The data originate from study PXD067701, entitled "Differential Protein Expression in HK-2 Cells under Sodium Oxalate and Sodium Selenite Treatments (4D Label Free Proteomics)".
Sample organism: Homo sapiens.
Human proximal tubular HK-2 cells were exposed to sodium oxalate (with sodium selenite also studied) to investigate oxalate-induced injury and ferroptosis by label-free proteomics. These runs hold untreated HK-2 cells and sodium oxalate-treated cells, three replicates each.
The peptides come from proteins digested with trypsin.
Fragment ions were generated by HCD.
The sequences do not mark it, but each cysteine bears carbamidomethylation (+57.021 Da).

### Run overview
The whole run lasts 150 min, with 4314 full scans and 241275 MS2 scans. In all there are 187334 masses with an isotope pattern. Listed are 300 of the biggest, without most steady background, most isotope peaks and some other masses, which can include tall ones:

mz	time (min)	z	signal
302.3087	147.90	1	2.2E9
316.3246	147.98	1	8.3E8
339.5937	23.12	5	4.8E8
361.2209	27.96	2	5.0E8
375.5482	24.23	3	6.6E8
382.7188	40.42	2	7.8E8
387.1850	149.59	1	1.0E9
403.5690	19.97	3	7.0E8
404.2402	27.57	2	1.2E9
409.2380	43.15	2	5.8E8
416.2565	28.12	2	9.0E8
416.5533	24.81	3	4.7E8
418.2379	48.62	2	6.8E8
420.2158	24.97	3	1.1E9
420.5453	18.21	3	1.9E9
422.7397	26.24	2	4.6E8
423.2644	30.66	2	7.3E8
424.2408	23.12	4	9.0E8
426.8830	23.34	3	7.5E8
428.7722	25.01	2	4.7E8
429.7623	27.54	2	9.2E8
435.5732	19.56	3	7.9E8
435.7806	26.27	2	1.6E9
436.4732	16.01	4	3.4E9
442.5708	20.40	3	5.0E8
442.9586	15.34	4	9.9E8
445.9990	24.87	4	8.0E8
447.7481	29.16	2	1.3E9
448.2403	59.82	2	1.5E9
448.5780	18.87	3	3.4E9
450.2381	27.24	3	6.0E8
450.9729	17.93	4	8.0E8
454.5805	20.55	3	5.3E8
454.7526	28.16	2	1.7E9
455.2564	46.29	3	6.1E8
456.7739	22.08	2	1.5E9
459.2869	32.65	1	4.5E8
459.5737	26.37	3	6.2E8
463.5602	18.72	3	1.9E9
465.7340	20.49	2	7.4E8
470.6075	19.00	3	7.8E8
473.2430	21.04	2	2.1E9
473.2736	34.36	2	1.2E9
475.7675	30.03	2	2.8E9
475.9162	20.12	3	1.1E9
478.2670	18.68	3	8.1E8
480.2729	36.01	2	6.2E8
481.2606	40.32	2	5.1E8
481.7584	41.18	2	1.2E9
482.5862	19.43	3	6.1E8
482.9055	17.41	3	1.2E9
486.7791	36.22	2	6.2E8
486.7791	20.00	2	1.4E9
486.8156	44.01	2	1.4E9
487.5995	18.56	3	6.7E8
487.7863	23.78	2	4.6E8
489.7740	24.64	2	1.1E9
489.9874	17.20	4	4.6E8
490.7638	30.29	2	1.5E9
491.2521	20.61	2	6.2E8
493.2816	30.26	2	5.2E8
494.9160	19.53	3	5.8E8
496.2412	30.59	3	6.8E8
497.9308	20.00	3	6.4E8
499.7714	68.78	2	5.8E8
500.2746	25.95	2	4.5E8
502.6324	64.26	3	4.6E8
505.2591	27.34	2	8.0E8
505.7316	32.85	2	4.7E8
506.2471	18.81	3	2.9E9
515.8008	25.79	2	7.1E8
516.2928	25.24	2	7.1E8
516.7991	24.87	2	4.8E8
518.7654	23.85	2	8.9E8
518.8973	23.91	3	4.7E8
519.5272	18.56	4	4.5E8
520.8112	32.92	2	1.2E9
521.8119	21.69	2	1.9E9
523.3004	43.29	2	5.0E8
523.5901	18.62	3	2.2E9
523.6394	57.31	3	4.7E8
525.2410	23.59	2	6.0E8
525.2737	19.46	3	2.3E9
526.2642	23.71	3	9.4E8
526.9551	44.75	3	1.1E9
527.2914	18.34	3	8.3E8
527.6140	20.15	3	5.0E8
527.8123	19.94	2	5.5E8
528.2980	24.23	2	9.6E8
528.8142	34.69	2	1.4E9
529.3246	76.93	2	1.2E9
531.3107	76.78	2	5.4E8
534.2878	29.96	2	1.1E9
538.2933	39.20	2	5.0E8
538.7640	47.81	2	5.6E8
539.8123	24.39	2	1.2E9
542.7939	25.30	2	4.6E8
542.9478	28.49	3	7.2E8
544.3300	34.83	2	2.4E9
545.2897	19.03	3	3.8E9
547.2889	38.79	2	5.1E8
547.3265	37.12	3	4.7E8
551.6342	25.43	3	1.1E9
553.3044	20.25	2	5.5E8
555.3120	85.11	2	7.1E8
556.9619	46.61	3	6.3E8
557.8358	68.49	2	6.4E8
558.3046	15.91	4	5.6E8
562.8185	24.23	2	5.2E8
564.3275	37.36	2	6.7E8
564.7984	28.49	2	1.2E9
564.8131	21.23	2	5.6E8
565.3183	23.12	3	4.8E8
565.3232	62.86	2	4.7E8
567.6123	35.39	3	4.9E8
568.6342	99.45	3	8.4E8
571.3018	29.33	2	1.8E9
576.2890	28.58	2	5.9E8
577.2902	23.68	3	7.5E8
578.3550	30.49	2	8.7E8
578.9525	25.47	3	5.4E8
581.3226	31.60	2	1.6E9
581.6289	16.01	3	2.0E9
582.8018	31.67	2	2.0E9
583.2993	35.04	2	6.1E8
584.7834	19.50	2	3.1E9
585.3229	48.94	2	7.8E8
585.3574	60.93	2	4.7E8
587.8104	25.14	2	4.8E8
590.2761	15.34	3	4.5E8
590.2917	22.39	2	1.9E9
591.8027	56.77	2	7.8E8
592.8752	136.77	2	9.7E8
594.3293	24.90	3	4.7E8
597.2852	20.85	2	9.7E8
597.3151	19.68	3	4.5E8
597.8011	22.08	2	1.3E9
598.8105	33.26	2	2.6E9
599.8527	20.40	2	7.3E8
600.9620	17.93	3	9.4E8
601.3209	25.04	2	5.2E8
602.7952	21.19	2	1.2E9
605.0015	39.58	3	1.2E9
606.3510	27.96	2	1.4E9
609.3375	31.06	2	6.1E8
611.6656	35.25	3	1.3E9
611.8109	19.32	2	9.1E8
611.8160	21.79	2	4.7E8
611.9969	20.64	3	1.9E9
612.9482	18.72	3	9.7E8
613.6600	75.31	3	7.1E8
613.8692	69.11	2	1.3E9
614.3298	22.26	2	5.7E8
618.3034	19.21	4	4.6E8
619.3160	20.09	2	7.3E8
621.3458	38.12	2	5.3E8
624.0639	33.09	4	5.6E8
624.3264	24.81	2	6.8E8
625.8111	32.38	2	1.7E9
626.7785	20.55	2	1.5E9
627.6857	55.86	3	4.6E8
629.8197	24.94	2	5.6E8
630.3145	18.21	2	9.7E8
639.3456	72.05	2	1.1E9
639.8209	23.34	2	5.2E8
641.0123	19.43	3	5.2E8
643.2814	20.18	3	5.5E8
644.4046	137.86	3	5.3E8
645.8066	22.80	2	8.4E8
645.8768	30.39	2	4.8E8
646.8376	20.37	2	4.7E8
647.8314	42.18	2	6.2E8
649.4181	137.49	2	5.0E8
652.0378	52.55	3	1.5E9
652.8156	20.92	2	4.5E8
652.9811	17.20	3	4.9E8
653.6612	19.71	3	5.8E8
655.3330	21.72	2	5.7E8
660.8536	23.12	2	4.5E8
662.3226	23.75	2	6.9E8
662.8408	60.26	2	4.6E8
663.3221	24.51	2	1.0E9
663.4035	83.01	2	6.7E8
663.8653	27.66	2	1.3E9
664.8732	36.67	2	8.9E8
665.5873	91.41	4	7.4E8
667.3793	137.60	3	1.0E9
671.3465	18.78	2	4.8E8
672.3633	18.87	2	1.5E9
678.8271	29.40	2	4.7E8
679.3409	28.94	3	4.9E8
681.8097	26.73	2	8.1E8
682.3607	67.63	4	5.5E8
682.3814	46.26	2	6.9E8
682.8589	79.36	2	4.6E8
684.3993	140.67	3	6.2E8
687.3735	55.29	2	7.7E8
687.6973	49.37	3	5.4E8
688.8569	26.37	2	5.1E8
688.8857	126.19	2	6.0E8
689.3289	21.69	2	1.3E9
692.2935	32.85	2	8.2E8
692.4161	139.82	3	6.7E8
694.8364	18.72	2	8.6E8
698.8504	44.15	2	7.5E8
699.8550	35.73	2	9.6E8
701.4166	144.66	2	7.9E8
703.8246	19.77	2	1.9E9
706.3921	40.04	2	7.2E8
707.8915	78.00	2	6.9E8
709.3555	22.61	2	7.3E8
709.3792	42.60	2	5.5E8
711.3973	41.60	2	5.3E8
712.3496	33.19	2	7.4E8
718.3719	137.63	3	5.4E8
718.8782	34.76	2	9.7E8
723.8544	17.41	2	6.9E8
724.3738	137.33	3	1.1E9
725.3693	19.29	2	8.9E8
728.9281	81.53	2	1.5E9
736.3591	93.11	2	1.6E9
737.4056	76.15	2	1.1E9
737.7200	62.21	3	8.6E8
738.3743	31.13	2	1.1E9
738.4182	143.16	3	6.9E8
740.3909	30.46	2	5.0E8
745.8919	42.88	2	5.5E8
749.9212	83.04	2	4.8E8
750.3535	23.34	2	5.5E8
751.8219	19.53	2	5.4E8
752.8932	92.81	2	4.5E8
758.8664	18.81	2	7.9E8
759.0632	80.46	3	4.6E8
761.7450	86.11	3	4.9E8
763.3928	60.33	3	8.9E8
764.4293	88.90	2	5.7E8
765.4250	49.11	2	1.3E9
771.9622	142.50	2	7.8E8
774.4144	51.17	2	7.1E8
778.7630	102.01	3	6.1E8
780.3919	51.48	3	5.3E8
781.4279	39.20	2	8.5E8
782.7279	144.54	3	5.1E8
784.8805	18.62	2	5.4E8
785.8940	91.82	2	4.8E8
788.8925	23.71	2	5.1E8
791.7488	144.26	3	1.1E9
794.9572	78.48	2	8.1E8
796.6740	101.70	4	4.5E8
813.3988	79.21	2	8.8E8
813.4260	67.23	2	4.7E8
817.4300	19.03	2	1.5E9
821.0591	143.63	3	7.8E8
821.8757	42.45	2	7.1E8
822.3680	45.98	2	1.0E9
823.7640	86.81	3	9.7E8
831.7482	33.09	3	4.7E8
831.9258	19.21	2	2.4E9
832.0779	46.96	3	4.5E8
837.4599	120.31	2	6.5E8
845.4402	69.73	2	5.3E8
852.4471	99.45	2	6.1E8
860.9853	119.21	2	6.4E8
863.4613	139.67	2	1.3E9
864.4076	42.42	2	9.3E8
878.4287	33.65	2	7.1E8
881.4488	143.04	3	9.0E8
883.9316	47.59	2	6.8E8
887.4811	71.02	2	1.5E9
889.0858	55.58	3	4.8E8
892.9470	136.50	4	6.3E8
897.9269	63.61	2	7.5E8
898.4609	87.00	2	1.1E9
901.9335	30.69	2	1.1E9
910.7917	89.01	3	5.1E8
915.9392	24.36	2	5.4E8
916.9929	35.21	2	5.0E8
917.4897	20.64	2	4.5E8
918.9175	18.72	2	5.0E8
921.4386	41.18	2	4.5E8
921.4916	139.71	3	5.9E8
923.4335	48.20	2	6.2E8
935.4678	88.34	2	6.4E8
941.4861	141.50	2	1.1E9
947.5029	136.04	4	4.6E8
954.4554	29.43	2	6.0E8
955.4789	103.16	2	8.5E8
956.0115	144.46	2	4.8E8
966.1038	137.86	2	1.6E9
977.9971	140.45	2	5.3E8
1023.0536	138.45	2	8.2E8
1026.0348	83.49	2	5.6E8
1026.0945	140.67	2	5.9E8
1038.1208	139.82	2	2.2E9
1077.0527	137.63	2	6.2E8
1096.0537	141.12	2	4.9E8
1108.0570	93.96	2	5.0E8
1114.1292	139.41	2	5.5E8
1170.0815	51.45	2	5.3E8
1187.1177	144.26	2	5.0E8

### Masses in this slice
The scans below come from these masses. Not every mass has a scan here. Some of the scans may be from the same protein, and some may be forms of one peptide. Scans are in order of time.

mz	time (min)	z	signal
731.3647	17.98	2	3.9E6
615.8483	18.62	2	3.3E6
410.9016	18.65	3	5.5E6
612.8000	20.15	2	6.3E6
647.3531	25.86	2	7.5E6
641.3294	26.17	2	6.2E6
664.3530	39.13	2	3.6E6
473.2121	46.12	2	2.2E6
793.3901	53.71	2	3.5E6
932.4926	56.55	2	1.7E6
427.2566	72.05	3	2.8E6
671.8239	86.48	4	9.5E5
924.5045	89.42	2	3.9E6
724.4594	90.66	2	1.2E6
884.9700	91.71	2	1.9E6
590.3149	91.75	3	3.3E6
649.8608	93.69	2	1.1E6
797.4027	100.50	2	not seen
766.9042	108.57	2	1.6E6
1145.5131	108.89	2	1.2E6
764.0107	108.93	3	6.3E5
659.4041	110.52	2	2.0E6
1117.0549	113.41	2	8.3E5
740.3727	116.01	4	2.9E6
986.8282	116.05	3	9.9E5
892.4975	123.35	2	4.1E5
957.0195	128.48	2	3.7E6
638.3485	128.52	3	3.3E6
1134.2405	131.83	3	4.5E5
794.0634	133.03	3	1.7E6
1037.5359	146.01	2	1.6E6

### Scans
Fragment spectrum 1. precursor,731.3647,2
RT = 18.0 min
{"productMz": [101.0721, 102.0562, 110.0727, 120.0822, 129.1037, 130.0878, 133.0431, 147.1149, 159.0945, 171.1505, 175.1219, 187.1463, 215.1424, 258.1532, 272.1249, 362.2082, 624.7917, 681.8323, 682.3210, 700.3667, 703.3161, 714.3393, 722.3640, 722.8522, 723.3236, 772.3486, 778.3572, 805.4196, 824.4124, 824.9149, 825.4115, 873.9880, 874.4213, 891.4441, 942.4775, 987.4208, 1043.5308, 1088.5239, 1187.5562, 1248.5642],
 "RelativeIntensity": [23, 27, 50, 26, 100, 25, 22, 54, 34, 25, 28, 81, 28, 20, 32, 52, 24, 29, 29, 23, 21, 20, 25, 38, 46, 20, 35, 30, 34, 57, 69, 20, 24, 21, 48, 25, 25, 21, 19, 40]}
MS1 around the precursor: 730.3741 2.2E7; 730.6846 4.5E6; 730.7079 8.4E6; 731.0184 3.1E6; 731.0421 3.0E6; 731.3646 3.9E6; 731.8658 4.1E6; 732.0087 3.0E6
Peak annotations: 147.11: y1, 362.21: y3, 805.42: y7, 942.48: y8, 1043.53: y9, 681.83: y12(2+), 272.12: b3, 772.35: b7, 987.42: b9, 1187.56: b11, 130.09: y1-NH3, 258.15: y2-NH3, 129.10: a2, 722.36: precursor-H2O(2+), 722.85: precursor-NH3(2+), 101.07: immonium Q, 110.07: immonium H, 120.08: immonium F
Shortlist:
#1 VGDFTHDQSISQK: 0.99
From: Nuclear pore complex protein Nup205 (NUP205, Q92621)

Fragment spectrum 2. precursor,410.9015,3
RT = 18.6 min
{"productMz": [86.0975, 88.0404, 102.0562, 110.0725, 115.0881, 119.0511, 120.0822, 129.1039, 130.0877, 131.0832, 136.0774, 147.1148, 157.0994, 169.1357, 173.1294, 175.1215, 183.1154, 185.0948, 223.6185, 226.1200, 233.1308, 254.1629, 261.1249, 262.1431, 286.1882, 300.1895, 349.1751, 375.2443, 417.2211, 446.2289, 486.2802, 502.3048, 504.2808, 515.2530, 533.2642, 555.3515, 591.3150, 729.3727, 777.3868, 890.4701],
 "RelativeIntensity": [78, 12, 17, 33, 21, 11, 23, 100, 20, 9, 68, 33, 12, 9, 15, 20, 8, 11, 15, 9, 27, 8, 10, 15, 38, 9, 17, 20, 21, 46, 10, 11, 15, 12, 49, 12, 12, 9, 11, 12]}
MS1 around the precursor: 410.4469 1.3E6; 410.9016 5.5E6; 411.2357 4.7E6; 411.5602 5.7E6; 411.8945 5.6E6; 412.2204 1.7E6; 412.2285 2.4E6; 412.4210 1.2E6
Peak annotations: 147.11: y1, 262.14: y2, 349.18: y3, 446.23: y4, 223.62: y4(2+), 533.26: y5, 502.30: b4, 300.19: b5(2+), 129.10: y1-H2O, 130.09: y1-NH3, 515.25: y5-H2O, 157.10: internal SP-CO, 185.09: internal SP, 233.13: internal PY-CO, 261.12: internal PY, 86.10: immonium L/I, 88.04: immonium D, 136.08: immonium Y
Shortlist:
#1 LKPYPVSPSDK: 0.99
From: Isoleucine--tRNA ligase, cytoplasmic (IARS1, P41252)

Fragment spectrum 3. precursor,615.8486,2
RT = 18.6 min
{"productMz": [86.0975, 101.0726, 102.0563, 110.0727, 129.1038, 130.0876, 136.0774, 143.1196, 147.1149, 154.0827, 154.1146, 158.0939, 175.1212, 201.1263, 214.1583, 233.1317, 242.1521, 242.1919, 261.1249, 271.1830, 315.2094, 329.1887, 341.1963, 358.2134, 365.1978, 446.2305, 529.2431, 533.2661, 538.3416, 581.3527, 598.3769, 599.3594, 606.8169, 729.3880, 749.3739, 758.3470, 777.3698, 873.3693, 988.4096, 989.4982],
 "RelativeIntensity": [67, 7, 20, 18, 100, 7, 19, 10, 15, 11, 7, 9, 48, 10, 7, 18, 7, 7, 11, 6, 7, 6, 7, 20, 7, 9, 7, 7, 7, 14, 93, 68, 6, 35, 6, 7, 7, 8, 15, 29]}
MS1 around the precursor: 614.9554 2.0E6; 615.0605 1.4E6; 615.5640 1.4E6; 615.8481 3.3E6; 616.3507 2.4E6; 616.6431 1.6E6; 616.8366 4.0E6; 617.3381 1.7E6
Same neutral mass as scan 2, at another charge and at about the same time. Shared peaks include scan 2's y1, y4 and y5.
Peak annotations: 147.11: y1, 446.23: y4, 533.27: y5, 729.39: y7, 365.20: y7(2+), 989.50: y9, 242.19: b2, 599.36: b5, 129.10: y1-H2O, 130.09: y1-NH3, 581.35: b5-H2O, 86.10: immonium L/I, 136.08: immonium Y
Shortlist:
#1 LKPYPVSPSDK: 0.99
From: Isoleucine--tRNA ligase, cytoplasmic (IARS1, P41252)

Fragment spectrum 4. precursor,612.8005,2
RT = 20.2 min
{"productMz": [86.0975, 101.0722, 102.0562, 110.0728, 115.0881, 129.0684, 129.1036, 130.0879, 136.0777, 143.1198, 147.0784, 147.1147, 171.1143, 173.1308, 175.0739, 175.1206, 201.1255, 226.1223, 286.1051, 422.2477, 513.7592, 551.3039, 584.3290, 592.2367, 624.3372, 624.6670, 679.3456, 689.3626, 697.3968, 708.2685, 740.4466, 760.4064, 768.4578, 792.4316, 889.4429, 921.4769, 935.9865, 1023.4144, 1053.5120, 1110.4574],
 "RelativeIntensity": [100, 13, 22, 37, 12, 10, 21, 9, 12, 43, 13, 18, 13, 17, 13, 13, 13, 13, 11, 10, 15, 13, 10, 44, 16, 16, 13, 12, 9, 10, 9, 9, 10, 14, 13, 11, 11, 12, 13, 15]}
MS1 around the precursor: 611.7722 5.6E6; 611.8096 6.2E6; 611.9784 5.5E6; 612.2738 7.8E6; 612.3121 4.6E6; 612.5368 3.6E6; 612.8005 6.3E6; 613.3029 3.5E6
Peak annotations: 147.11: y1, 422.25: y3, 679.35: y5, 792.43: y6, 921.48: y7, 175.07: b2, 129.10: y1-H2O, 130.09: y1-NH3, 286.11: b3-H2O, 147.08: a2, 86.10: immonium L/I, 101.07: immonium Q, 102.06: immonium E
Shortlist:
#1 SSEELEQFQK: 0.99
From: Isoleucine--tRNA ligase, cytoplasmic (IARS1, P41252)

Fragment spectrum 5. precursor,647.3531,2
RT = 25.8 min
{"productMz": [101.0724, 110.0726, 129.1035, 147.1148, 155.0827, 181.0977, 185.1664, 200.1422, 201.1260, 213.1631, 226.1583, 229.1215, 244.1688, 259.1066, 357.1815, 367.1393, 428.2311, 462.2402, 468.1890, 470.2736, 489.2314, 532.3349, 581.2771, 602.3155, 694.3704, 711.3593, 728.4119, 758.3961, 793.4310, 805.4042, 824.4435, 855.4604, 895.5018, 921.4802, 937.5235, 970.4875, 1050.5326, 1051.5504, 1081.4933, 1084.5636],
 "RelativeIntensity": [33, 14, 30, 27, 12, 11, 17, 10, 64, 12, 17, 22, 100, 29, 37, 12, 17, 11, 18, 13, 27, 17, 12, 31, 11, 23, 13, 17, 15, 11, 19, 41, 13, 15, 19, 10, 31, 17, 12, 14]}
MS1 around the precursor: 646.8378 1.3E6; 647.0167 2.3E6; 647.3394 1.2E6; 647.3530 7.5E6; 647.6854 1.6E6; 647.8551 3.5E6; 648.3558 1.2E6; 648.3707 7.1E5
Peak annotations: 147.11: y1, 244.17: y2, 824.44: y7, 937.52: y8, 229.12: b2, 357.18: b3, 1050.53: b9, 129.10: y1-H2O, 226.16: y2-H2O, 201.13: a2, 367.14: internal HND, 468.19: internal THND, 101.07: immonium Q, 110.07: immonium H
Shortlist:
#1 DIQLLTHNDPK: 0.80
From: Glutamate--cysteine ligase regulatory subunit (GCLM, P48507), if the peptide is right

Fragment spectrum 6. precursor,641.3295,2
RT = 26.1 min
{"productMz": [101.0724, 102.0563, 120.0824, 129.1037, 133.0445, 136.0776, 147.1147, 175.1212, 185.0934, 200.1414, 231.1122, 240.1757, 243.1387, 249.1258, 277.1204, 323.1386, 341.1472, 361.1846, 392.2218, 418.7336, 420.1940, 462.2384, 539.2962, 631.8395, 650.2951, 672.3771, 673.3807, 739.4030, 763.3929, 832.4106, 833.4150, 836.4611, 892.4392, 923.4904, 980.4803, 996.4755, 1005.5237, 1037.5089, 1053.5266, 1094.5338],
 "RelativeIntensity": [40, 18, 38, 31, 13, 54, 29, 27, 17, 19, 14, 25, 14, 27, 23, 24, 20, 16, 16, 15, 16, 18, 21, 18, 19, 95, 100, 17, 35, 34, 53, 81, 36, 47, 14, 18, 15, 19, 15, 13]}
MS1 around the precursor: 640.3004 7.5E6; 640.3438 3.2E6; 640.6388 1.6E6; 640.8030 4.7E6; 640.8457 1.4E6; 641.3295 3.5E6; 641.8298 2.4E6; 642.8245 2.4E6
Peak annotations: 147.11: y1, 392.22: y4, 539.30: y5, 739.40: y7, 836.46: y8, 418.73: y8(2+), 923.49: y9, 129.10: y1-H2O, 341.15: b3-H2O, 102.06: a1, 101.07: immonium Q, 120.08: immonium F
Shortlist:
#1 ETQSPSLFGSTK: 0.90
From: Nuclear pore complex protein Nup50 (NUP50, Q9UKX7)

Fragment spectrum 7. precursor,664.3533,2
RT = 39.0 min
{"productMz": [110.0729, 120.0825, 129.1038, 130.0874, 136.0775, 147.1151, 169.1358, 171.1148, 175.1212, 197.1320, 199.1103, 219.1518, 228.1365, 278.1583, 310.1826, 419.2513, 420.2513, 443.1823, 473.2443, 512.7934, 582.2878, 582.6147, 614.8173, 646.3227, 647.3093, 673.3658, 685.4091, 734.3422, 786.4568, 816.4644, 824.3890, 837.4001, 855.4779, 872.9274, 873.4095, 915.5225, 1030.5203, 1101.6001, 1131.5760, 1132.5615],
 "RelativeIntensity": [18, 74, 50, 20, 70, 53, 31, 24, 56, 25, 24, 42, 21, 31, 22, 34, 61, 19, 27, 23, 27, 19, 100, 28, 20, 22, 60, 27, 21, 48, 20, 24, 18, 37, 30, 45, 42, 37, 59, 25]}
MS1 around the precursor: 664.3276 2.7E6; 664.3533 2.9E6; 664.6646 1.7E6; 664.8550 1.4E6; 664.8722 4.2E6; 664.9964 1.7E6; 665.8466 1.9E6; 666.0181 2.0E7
Peak annotations: 147.12: y1, 310.18: y2, 473.24: y3, 673.37: y5, 786.46: y6, 1030.52: y8, 1131.58: y9, 614.82: y10(2+), 197.13: b2, 129.10: y1-H2O, 130.09: y1-NH3, 169.14: a2, 443.18: internal PTDE, 136.08: immonium Y
Shortlist:
#1 VPTDEITVYYK: 0.99
From: Isoleucine--tRNA ligase, cytoplasmic (IARS1, P41252)

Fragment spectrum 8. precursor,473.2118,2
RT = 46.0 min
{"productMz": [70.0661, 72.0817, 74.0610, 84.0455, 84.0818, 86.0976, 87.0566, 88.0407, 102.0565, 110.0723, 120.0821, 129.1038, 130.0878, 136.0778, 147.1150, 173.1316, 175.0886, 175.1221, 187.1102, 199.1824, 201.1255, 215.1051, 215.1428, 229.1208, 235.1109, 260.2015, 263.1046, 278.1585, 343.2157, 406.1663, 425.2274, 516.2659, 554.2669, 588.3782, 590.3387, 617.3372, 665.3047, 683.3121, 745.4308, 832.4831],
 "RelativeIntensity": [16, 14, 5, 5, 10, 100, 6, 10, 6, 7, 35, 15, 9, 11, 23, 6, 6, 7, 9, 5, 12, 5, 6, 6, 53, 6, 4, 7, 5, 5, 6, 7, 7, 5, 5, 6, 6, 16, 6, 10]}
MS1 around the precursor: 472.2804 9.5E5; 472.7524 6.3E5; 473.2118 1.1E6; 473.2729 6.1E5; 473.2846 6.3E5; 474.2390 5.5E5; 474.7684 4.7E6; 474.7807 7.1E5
Peak annotations: 147.12: y1, 278.16: y2, 425.23: y3, 554.27: y4, 683.31: y5, 263.10: b2, 129.10: y1-H2O, 130.09: y1-NH3, 665.30: y5-H2O, 88.04: a1, 235.11: a2, 406.17: internal FEE, 84.05: immonium E-H2O, 84.08: immonium K-NH3, 102.06: immonium E, 120.08: immonium F
Shortlist:
#1 DFEEFMK: 0.99
From: Mitochondrial adenyl nucleotide antiporter SLC25A24 (SLC25A24, Q6NUK1)

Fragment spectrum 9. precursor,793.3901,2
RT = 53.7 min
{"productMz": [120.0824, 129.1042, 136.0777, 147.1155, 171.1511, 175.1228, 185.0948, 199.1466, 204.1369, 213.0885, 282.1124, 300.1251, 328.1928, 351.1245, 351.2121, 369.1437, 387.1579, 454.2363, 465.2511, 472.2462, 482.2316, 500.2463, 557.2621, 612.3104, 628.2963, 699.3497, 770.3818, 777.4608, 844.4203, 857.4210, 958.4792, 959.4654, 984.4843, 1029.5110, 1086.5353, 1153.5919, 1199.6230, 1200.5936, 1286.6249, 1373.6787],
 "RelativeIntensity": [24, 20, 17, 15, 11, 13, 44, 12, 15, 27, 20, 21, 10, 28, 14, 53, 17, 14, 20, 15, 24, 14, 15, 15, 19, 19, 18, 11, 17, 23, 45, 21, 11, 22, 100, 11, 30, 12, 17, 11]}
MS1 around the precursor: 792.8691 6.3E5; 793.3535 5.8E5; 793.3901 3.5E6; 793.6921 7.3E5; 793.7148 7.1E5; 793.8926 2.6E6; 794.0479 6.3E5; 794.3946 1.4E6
Peak annotations: 147.12: y1, 204.14: y2, 351.21: y3, 465.25: y4, 612.31: y5, 699.35: y6, 770.38: y7, 857.42: y8, 958.48: y9, 1029.51: y10, 1086.54: y11, 1199.62: y12, 1286.62: y13, 1373.68: y14, 213.09: b2, 300.13: b3, 387.16: b4, 500.25: b5, 557.26: b6, 628.30: b7, 129.10: y1-H2O, 282.11: b3-H2O, 369.14: b4-H2O, 482.23: b5-H2O, 185.09: a2, 472.25: a5, 120.08: immonium F
Shortlist:
#1 DPSSLGATSASFNFGK: 0.99
From: Nuclear pore complex protein Nup50 (NUP50, Q9UKX7)

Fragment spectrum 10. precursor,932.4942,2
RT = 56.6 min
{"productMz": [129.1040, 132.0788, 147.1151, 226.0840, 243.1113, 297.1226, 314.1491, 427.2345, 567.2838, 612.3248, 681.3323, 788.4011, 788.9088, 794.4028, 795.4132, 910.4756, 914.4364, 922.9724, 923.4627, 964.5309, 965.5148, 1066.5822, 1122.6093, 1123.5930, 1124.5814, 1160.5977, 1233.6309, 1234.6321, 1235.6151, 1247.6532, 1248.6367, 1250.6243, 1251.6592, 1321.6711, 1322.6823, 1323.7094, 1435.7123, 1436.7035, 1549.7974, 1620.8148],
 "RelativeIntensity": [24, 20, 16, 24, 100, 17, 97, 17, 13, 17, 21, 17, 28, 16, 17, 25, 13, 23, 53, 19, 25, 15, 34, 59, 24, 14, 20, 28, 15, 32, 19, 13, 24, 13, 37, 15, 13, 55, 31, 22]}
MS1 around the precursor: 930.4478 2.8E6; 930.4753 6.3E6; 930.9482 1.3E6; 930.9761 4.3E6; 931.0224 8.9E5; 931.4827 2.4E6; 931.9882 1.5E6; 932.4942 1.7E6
Peak annotations: 1160.60: y10, 1247.65: y11, 922.97: precursor-H2O(2+), 923.46: precursor-NH3(2+)
Shortlist:
#1 KTESAVSQMQSVIELGR picked at isotope +1: 0.25
#2 KTESAVSQMQ(+0.98)SVIELGR: 0.10
#3 KTESAVSQ(+0.98)MQSVIELGR: 0.10
From: Isoleucine--tRNA ligase, cytoplasmic (IARS1, P41252), if the peptide is right

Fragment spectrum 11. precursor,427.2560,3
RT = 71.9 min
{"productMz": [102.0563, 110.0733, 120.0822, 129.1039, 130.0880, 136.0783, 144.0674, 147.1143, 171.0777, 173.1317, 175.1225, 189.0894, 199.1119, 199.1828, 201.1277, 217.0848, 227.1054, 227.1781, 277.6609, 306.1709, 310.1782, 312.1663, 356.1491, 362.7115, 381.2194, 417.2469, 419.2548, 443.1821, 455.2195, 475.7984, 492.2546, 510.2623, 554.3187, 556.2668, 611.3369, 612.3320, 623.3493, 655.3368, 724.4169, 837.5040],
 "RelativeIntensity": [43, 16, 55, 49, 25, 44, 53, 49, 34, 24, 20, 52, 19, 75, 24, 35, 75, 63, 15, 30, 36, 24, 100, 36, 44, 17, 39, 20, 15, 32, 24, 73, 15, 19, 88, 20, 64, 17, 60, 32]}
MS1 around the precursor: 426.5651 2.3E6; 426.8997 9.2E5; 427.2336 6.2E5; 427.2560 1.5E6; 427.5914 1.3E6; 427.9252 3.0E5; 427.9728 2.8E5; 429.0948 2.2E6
Peak annotations: 175.12: y1, 417.25: y3, 554.32: y4, 277.66: y4(2+), 611.34: y5, 306.17: y5(2+), 724.42: y6, 362.71: y6(2+), 837.50: y7, 419.25: y7(2+), 475.80: y8(2+), 217.08: b2, 189.09: a2, 102.06: immonium E, 110.07: immonium H
Shortlist:
#1 DTLLLIGHLER: 0.99
From: Nuclear pore complex protein Nup205 (NUP205, Q92621)

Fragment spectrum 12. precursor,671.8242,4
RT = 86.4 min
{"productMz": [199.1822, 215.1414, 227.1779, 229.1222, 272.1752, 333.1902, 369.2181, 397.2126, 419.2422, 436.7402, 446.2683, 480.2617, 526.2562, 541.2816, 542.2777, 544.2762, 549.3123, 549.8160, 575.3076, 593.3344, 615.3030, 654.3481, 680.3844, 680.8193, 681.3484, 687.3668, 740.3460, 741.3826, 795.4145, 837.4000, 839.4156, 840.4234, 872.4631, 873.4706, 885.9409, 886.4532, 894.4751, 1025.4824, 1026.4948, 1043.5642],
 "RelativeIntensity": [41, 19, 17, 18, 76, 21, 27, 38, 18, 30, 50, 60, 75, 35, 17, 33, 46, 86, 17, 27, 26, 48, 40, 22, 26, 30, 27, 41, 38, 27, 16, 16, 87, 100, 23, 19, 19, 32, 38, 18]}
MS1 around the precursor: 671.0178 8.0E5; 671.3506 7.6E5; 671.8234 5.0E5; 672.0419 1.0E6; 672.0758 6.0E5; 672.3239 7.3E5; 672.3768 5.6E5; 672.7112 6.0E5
Peak annotations: 333.19: y3, 480.26: y4, 593.33: y5, 680.38: y6, 795.41: y7, 615.30: b9(2+), 680.82: b10(2+), 837.40: b13(2+)
Shortlist:
#1 HLEYYLLHCMPTDSQDSLFASR picked at isotope +1: 0.90
From: Nuclear pore complex protein Nup205 (NUP205, Q92621)

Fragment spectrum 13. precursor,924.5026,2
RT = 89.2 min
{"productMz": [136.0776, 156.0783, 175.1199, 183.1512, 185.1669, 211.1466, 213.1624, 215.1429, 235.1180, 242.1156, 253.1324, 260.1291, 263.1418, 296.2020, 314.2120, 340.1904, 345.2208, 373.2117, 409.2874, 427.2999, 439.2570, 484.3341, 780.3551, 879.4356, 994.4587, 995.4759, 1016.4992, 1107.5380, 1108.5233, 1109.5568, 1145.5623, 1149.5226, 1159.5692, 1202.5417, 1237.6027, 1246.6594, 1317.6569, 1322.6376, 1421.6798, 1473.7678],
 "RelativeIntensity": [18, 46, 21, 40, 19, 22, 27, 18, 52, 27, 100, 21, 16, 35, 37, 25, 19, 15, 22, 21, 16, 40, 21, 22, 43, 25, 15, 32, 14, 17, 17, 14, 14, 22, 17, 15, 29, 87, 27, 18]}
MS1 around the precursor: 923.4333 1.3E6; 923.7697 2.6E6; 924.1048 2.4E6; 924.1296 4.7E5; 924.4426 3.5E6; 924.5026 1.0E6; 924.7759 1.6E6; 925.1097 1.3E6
Peak annotations: 780.36: y6, 879.44: y7, 994.46: y8, 1107.54: y9, 1322.64: y11, 1421.68: y12, 213.16: b2, 314.21: b3, 427.30: b4, 296.20: b3-H2O, 409.29: b4-H2O, 185.17: a2
Shortlist:
#1 VLTLVSQIDVNNEFEK: 0.99
From: Nuclear pore complex protein Nup205 (NUP205, Q92621)

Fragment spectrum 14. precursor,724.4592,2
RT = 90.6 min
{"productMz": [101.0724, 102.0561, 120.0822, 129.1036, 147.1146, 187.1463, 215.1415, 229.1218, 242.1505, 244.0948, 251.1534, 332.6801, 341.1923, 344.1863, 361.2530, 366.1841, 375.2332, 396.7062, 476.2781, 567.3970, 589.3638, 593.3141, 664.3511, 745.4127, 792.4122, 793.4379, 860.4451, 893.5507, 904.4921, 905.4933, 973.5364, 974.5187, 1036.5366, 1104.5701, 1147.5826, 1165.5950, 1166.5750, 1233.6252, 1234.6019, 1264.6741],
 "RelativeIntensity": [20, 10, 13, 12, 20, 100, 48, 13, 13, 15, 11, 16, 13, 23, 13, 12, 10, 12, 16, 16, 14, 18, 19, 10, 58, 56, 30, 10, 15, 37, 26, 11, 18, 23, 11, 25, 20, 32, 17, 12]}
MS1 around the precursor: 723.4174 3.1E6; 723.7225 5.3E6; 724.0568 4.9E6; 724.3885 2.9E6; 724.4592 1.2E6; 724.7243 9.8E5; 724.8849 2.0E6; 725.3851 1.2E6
Peak annotations: 147.11: y1, 567.40: y5, 893.55: y8, 242.15: b2, 129.10: y1-H2O, 101.07: immonium Q
Shortlist:
#1 LQSLLTPQPPLLK: 0.40
From: Nuclear pore complex protein Nup205 (NUP205, Q92621), if the peptide is right

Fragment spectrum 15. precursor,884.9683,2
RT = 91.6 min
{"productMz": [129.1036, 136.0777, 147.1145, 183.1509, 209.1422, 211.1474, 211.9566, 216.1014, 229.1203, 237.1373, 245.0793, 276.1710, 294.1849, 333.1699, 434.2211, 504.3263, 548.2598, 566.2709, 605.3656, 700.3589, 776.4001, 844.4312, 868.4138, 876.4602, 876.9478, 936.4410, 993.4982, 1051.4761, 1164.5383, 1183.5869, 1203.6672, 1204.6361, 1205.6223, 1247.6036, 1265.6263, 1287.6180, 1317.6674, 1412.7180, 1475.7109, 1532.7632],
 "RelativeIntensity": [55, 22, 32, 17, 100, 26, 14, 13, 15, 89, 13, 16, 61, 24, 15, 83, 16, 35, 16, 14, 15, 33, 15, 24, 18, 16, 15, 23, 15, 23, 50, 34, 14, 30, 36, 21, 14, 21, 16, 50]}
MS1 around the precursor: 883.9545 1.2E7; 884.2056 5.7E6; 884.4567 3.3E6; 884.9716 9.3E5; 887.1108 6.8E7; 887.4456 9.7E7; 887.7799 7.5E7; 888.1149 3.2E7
Peak annotations: 147.11: y1, 294.18: y2, 504.33: y4, 605.37: y5, 993.50: y8, 1203.67: y10, 1317.67: y11, 1532.76: y13, 237.14: b2, 566.27: b5, 776.40: b7, 936.44: b8, 1051.48: b9, 1164.54: b10, 1475.71: b13, 129.10: y1-H2O, 276.17: y2-H2O, 333.17: b3-H2O, 434.22: b4-H2O, 548.26: b5-H2O, 1247.60: b11-H2O, 209.14: a2, 876.46: precursor-NH3(2+), 229.12: internal DL
Shortlist:
#1 HVNTNPLCDLTPIFK: 0.99
From: Nuclear pore complex protein Nup50 (NUP50, Q9UKX7)

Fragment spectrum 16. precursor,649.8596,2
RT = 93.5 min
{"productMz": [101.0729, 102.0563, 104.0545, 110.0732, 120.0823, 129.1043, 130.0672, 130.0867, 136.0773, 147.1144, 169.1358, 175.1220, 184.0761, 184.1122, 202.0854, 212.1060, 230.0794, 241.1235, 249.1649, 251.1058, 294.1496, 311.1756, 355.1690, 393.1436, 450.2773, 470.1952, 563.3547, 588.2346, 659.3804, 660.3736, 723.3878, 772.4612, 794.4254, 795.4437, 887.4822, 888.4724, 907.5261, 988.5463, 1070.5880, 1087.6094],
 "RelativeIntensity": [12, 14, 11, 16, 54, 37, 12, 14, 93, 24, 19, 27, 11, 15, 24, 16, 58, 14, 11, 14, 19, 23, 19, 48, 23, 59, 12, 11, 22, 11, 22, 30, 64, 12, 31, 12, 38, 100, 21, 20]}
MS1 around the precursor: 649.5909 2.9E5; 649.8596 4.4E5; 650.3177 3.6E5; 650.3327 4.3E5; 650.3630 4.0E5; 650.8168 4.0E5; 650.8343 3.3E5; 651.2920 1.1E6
Peak annotations: 175.12: y1, 659.38: y5, 772.46: y6, 887.48: y7, 988.55: y8, 1087.61: y9, 212.11: b2, 311.18: b3, 1070.59: y9-NH3, 294.15: b3-NH3, 184.11: a2, 102.06: immonium E
Shortlist:
#1 NPVTDIEEIIR: 0.99
From: Mitochondrial adenyl nucleotide antiporter SLC25A24 (SLC25A24, Q6NUK1)

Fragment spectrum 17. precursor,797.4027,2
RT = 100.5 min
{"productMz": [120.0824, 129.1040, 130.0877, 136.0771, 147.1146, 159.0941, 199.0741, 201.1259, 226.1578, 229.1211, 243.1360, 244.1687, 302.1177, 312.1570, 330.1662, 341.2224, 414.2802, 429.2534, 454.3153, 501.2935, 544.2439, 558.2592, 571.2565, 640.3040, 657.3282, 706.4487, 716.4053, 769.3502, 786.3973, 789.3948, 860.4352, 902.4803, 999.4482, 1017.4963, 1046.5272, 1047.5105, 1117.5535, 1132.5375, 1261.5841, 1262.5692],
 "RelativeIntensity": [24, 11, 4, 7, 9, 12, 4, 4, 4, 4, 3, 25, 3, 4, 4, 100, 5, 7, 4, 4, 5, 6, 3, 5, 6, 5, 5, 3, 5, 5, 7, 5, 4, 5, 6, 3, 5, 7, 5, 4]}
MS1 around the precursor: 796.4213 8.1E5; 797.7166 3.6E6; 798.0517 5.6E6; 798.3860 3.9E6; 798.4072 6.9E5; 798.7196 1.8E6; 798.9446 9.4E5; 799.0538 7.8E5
Peak annotations: 147.11: y1, 414.28: y4, 501.29: y5, 789.39: y7, 860.44: y8, 1046.53: y9, 1117.55: y10, 330.17: b3, 129.10: y1-H2O, 130.09: y1-NH3, 199.07: b2-H2O, 312.16: b3-H2O, 120.08: immonium F, 159.09: immonium W
Shortlist:
#1 ESLFAWACQSPLGK: 0.99
From: Nuclear pore complex protein Nup205 (NUP205, Q92621)

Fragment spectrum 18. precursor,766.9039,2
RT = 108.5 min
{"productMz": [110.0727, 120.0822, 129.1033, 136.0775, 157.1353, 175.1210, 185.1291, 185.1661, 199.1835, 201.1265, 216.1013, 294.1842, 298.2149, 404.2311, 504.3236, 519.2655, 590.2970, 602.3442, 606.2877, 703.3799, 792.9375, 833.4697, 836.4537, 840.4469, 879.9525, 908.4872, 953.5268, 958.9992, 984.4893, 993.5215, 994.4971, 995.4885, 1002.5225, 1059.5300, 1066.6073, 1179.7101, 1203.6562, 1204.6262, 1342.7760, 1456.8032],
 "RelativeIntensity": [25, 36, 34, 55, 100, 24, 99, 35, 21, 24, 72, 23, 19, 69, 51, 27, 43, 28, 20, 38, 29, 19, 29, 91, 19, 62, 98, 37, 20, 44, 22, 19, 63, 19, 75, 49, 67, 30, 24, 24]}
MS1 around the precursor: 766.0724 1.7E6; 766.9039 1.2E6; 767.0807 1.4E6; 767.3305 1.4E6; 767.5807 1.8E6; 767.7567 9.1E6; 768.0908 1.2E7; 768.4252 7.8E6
Against scan 15, this peptide measures about 236.13 Da lighter. Shared peaks include that scan's y2, y4 and y10.
Peak annotations: 294.18: y2, 504.32: y4, 993.52: y8, 1203.66: y10, 216.10: b2, 129.10: y1-H2O, 120.08: immonium F
Shortlist:
#1 NTNPLCDLTPIFK: 0.99
From: Nuclear pore complex protein Nup50 (NUP50, Q9UKX7)

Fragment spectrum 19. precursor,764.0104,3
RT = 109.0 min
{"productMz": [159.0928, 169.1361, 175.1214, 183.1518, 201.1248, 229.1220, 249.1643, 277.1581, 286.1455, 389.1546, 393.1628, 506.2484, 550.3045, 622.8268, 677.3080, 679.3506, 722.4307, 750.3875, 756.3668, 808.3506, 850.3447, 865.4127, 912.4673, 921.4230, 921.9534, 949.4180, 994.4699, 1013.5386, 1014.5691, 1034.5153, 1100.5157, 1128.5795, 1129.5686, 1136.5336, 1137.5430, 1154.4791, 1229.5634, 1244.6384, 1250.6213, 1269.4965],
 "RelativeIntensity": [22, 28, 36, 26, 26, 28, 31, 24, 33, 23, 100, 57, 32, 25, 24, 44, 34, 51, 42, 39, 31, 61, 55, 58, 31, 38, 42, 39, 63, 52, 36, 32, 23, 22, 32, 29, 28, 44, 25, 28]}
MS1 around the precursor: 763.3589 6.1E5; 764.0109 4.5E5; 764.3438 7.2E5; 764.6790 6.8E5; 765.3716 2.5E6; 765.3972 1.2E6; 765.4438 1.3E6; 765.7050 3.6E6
Peak annotations: 175.12: y1, 550.30: y4, 679.35: y5, 750.39: y6, 865.41: y7, 994.47: y8, 1154.48: y9, 1136.53: b10, 389.15: internal VEC
Shortlist:
#1 LMAGFVECLDCEDAEEFVR: 0.90
From: Nuclear pore complex protein Nup205 (NUP205, Q92621)

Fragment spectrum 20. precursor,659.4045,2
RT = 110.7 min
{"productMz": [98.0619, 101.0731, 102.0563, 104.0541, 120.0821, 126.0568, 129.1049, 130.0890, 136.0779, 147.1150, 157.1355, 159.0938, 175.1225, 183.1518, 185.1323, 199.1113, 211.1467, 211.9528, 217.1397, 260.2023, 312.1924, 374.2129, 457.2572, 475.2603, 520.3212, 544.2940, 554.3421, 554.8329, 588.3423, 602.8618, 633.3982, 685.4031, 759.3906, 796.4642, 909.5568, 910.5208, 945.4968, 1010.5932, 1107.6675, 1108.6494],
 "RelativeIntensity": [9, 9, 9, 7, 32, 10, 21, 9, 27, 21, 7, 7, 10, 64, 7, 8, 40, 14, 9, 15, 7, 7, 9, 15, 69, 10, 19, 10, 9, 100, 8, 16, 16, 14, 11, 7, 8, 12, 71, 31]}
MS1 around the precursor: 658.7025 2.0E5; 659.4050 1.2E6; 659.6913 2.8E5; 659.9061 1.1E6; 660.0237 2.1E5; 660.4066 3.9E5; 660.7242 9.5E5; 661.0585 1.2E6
Peak annotations: 147.12: y1, 260.20: y2, 520.32: y4, 633.40: y5, 796.46: y6, 909.56: y7, 1010.59: y8, 1107.67: y9, 554.34: y9(2+), 602.86: y10(2+), 211.15: b2, 685.40: b6, 129.10: y1-H2O, 130.09: y1-NH3, 183.15: a2, 199.11: internal PT, 374.21: internal YIP, 475.26: internal PTIY, 136.08: immonium Y
Shortlist:
#1 LPPTIYIPYLK: 0.99
From: Nuclear pore complex protein Nup205 (NUP205, Q92621)

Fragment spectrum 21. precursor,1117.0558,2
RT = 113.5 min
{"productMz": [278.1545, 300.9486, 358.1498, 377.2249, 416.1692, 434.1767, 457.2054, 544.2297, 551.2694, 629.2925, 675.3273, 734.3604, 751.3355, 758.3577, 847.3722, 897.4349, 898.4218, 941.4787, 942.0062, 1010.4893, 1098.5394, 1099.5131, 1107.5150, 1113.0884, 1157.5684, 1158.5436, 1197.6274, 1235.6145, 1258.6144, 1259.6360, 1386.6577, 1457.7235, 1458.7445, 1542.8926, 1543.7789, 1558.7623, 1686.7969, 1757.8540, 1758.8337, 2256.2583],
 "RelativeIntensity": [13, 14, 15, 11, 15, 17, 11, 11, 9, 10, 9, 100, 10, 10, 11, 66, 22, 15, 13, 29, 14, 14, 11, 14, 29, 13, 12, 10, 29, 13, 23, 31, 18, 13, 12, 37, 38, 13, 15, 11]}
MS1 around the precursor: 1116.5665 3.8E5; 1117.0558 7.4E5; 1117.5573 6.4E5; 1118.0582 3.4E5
Peak annotations: 278.15: y2, 377.22: y3, 734.36: y6, 897.43: y7, 1010.49: y8, 1157.57: y9, 1258.61: y10, 1386.66: y11, 1457.72: y12, 1558.76: y13, 1686.80: y15, 1757.85: y16, 758.36: b9-H2O
Shortlist:
#1 ISGSMAGATAQTFIYPMEVMK: 0.99
From: Mitochondrial adenyl nucleotide antiporter SLC25A24 (SLC25A24, Q6NUK1)

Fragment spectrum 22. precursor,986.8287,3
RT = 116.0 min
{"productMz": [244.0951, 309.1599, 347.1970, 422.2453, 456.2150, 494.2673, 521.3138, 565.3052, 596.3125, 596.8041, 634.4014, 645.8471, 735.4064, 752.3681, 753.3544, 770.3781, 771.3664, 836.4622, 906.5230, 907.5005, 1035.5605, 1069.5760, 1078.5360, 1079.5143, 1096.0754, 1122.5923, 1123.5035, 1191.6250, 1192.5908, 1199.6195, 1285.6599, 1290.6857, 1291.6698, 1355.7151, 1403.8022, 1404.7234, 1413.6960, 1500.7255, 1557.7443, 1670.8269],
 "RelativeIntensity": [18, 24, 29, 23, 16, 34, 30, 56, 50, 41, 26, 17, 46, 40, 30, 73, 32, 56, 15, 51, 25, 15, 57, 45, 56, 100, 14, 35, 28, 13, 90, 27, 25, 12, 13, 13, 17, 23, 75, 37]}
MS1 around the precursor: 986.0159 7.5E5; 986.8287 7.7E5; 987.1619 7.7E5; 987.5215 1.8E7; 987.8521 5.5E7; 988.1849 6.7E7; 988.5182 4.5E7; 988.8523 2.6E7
Peak annotations: 1199.62: y22(2+), 244.10: b2, 1192.59: b20(2+), 1413.70: y25-NH3(2+)
Shortlist:
#1 DQMWYEDALASSHPIILYLHGNAGTR: 0.60
From: Lysophosphatidylserine lipase ABHD12 (ABHD12, Q8N2K0), if the peptide is right

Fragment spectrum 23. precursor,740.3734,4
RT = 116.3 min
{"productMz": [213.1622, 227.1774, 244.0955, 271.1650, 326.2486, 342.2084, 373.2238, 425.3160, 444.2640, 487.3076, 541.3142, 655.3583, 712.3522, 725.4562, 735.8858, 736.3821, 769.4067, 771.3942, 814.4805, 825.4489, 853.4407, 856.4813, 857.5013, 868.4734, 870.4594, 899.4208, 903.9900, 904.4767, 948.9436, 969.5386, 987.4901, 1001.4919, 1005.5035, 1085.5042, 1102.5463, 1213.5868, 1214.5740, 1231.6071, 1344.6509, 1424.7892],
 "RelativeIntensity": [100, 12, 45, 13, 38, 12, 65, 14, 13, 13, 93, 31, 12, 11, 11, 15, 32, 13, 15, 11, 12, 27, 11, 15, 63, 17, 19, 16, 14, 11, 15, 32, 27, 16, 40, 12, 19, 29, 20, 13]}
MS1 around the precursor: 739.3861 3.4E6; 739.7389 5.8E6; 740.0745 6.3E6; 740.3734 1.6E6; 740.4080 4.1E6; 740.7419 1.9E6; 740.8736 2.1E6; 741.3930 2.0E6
Peak annotations: 712.35: y7, 825.45: y8, 1424.79: y13, 868.47: y16(2+), 903.99: y17(2+), 244.10: b2
Shortlist:
#1 DQMWYEDALASSHPIILYLHGNAGTR: 0.60
From: Lysophosphatidylserine lipase ABHD12 (ABHD12, Q8N2K0), if the peptide is right

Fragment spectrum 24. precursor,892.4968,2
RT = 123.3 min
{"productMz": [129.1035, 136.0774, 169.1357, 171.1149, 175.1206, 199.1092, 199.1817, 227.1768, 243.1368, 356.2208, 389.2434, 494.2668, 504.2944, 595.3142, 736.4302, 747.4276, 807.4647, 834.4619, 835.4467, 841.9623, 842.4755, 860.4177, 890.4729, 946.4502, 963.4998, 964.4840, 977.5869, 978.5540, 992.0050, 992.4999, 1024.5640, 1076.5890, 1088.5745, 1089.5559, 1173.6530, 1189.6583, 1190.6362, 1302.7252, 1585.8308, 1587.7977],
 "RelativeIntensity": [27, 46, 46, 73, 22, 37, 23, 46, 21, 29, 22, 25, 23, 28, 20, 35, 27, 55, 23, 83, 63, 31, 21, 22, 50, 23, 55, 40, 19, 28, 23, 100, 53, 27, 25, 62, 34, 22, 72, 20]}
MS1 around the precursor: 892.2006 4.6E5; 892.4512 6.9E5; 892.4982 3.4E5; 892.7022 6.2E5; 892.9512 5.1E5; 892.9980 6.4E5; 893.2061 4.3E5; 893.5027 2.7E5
Peak annotations: 175.12: y1, 747.43: y6, 834.46: y7, 963.50: y8, 1076.59: y9, 1189.66: y10, 1302.73: y11, 1585.83: y14, 841.96: y15(2+), 199.11: b2, 595.31: b6, 946.45: y8-NH3, 171.11: a2, 199.18: internal LI-CO, 227.18: internal LI, 243.14: internal LE, 356.22: internal ILE, 494.27: internal PPDAL
Shortlist:
#1 TPPDALILESPFTNIR: 0.99
From: Lysophosphatidylserine lipase ABHD12 (ABHD12, Q8N2K0)

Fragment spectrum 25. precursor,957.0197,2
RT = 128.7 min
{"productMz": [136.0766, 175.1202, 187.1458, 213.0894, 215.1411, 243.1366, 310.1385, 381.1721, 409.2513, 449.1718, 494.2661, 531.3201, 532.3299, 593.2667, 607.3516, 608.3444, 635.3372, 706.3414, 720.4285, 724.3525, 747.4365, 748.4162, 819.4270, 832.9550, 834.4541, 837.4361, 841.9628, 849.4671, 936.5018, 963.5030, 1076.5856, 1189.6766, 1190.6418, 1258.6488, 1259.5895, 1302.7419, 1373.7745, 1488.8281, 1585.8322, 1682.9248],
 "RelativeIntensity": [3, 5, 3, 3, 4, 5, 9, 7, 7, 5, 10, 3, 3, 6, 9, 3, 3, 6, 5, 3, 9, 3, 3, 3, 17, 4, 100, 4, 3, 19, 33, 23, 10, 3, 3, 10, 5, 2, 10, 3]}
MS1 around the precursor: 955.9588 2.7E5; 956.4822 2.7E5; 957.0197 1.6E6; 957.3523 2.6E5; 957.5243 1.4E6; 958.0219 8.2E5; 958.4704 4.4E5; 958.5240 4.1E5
Against scan 24, this peptide measures about 129.05 Da heavier. Shared peaks include scan 24's y1, y7, y8, y9, y10, y11, y14 and y15(2+). Moved by the same mass: scan 24's b6 to 724.35 (b7 here).
Peak annotations: 175.12: y1, 834.45: y7, 963.50: y8, 1076.59: y9, 1189.68: y10, 1302.74: y11, 1373.77: y12, 1488.83: y13, 1585.83: y14, 1682.92: y15, 841.96: y15(2+), 724.35: b7, 837.44: b8, 832.96: y15-H2O(2+), 213.09: b2-H2O, 310.14: b3-H2O, 593.27: b6-H2O, 706.34: b7-H2O, 819.43: b8-H2O, 215.14: internal LE-CO, 243.14: internal LE, 494.27: internal PPDAL, 607.35: internal PPDALI
Shortlist:
#1 ETPPDALILESPFTNIR: 0.99
From: Lysophosphatidylserine lipase ABHD12 (ABHD12, Q8N2K0)

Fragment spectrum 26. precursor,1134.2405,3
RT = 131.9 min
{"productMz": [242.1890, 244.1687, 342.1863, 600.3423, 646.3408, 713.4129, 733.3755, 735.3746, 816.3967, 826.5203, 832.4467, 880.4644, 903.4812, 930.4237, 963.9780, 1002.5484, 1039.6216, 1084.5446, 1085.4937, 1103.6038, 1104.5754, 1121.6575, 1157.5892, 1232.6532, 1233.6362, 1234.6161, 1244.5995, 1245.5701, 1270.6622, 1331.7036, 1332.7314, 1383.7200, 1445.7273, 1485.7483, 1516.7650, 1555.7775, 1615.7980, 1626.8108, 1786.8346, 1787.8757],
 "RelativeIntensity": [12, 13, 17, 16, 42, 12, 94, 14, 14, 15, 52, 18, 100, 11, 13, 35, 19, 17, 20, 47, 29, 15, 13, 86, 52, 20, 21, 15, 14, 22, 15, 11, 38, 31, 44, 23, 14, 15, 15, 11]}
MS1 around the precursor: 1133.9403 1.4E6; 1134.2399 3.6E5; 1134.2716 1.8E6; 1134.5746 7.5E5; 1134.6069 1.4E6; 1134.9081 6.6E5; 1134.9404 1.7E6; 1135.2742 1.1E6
Peak annotations: 244.17: y2, 600.34: y5, 713.41: y6, 1039.62: y10, 1383.72: y13, 1555.78: y15, 1626.81: y16, 1786.83: y17
Shortlist:
#1 GSSLPGPACAYVNLNICAN(+0.98)GSEQGGVLLLENPK: 0.55
From: Isoleucine--tRNA ligase, cytoplasmic (IARS1, P41252), if the peptide is right

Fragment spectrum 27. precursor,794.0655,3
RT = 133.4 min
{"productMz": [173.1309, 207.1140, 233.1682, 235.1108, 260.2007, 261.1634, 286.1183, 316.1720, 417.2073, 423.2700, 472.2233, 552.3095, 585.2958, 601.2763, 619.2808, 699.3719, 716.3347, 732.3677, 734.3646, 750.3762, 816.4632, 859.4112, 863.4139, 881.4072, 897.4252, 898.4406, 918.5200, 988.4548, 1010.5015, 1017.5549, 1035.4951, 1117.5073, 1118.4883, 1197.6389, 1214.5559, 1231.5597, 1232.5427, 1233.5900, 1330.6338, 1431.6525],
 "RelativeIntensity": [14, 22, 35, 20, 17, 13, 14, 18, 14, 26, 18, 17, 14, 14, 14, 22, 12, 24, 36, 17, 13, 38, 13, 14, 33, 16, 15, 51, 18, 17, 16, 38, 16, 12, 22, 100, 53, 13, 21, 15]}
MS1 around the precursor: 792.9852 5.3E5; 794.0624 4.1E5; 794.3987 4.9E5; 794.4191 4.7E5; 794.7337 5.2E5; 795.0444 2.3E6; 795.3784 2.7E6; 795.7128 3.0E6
Relative to scan 21, the neutral mass is about 147.08 Da heavier. Shared peaks include scan 21's y6, y7 and y8.
Peak annotations: 734.36: y6, 897.43: y7, 1010.50: y8, 988.45: y18(2+), 261.16: b2, 716.33: y6-H2O, 233.17: a2
Shortlist:
#1 FISGSMAGATAQTFIYPMEVMK: 0.60
From: Mitochondrial adenyl nucleotide antiporter SLC25A24 (SLC25A24, Q6NUK1), if the peptide is right

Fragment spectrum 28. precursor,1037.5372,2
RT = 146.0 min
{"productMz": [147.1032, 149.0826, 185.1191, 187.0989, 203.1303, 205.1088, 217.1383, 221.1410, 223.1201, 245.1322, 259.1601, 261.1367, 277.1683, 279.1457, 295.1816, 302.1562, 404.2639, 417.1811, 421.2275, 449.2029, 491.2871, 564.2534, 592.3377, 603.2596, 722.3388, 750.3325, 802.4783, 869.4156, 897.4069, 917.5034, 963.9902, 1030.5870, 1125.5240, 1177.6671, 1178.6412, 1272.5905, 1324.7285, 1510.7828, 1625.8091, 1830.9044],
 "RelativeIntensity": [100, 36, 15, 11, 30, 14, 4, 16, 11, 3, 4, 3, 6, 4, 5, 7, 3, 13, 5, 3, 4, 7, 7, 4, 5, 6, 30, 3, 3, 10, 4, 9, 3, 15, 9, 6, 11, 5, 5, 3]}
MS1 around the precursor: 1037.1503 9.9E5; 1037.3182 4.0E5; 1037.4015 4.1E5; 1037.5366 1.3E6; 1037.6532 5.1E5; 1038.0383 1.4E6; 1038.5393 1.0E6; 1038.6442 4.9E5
Peak annotations: 491.29: y5, 592.34: y6, 802.48: y8, 917.50: y9, 1030.59: y10, 1177.67: y11, 1324.73: y12, 1510.78: y13, 1625.81: y14, 963.99: y17(2+), 245.13: b2, 302.16: b3, 564.25: b5, 750.33: b6, 897.41: b7, 1272.59: b10, 217.14: a2, 722.34: a6, 417.18: internal PGFD, 603.26: internal PGFDW
Shortlist:
#1 FPGFDWFFLDPITSSGIK: 0.99
From: Lysophosphatidylserine lipase ABHD12 (ABHD12, Q8N2K0)

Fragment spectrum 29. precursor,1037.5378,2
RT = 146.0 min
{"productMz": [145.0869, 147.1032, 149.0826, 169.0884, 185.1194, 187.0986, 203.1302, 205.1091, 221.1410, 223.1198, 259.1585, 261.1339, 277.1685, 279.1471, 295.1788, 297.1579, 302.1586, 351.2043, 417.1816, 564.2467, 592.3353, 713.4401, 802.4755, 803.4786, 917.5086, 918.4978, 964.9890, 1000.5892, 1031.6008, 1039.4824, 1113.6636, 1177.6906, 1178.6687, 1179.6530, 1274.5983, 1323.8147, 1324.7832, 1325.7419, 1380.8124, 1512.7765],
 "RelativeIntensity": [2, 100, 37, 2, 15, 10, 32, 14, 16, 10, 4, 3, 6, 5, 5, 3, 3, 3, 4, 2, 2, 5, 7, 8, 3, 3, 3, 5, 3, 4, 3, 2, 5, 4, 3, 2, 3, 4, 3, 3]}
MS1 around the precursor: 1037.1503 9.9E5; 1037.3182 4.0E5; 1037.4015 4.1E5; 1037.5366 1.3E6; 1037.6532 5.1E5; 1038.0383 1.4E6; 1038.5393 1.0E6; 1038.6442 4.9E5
The same precursor as scan 28 and at about the same time. The peaks in common include scan 28's b5, y6, y8 and y9.
Peak annotations: 592.34: y6, 802.48: y8, 917.51: y9, 564.25: b5
Shortlist:
#1 FPGFDWFFLDPITSSGIK: 0.60
From: Lysophosphatidylserine lipase ABHD12 (ABHD12, Q8N2K0), if the peptide is right

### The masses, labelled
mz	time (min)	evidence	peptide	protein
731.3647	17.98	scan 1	VGDFTHDQSISQK	NUP205
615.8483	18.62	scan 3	LKPYPVSPSDK	IARS1
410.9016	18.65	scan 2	LKPYPVSPSDK	IARS1
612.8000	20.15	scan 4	SSEELEQFQK	IARS1
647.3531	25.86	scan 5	DIQLLTHNDPK (uncertain)	GCLM, if the peptide is right
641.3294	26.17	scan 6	ETQSPSLFGSTK	NUP50
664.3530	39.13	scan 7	VPTDEITVYYK	IARS1
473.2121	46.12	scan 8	DFEEFMK	SLC25A24
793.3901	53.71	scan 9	DPSSLGATSASFNFGK	NUP50
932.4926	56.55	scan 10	KTESAVSQMQSVIELGR picked at isotope +1 (only a guess)	IARS1, if the peptide is right
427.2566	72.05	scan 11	DTLLLIGHLER	NUP205
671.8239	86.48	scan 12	HLEYYLLHCMPTDSQDSLFASR picked at isotope +1	NUP205
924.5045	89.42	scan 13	VLTLVSQIDVNNEFEK	NUP205
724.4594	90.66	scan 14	LQSLLTPQPPLLK (only a guess)	NUP205, if the peptide is right
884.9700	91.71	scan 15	HVNTNPLCDLTPIFK	NUP50
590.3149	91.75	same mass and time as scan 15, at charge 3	HVNTNPLCDLTPIFK	NUP50
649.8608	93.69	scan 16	NPVTDIEEIIR	SLC25A24
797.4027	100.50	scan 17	ESLFAWACQSPLGK	NUP205
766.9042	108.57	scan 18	NTNPLCDLTPIFK	NUP50
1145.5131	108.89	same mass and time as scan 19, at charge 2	LMAGFVECLDCEDAEEFVR	NUP205
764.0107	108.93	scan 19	LMAGFVECLDCEDAEEFVR	NUP205
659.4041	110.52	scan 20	LPPTIYIPYLK	NUP205
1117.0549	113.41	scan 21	ISGSMAGATAQTFIYPMEVMK	SLC25A24
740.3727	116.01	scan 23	DQMWYEDALASSHPIILYLHGNAGTR (uncertain)	ABHD12, if the peptide is right
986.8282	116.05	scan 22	DQMWYEDALASSHPIILYLHGNAGTR (uncertain)	ABHD12, if the peptide is right
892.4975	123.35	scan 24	TPPDALILESPFTNIR	ABHD12
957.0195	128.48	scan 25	ETPPDALILESPFTNIR	ABHD12
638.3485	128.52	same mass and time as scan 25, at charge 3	ETPPDALILESPFTNIR	ABHD12
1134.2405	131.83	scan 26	GSSLPGPACAYVNLNICAN(+0.98)GSEQGGVLLLENPK (uncertain)	IARS1, if the peptide is right
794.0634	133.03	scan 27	FISGSMAGATAQTFIYPMEVMK (uncertain)	SLC25A24, if the peptide is right
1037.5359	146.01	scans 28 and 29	FPGFDWFFLDPITSSGIK	ABHD12

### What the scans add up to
- Scans 1, 11, 12, 13, 17, 19 and 20: 7 peptides of Nuclear pore complex protein Nup205 (NUP205, Q92621). These scans cover residues 186-201, 230-243, 245-255, 505-515, 934-965 and 1907-1928 of its 2012 residues. Scan 14 may belong here too.
- Scans 2, 3, 4 and 7: 3 peptides of Isoleucine--tRNA ligase, cytoplasmic (IARS1, P41252). These scans cover residues 920-929, 1004-1014 and 1041-1051 of its 1262 residues. Scans 10 and 26 may belong here too.
- Scans 6, 9, 15 and 18: 4 peptides of Nuclear pore complex protein Nup50 (NUP50, Q9UKX7). These scans cover residues 174-188, 218-229 and 260-275 of its 468 residues.
- Scans 8, 16 and 21: 3 peptides of Mitochondrial adenyl nucleotide antiporter SLC25A24 (SLC25A24, Q6NUK1). These scans cover residues 76-82, 154-164 and 293-313 of its 477 residues. Scan 27 may belong here too.
- Scans 24, 25 and 28: 3 peptides of Lysophosphatidylserine lipase ABHD12 (ABHD12, Q8N2K0). These scans cover residues 263-279 and 294-311 of its 398 residues. Scans 22, 23 and 29 may belong here too.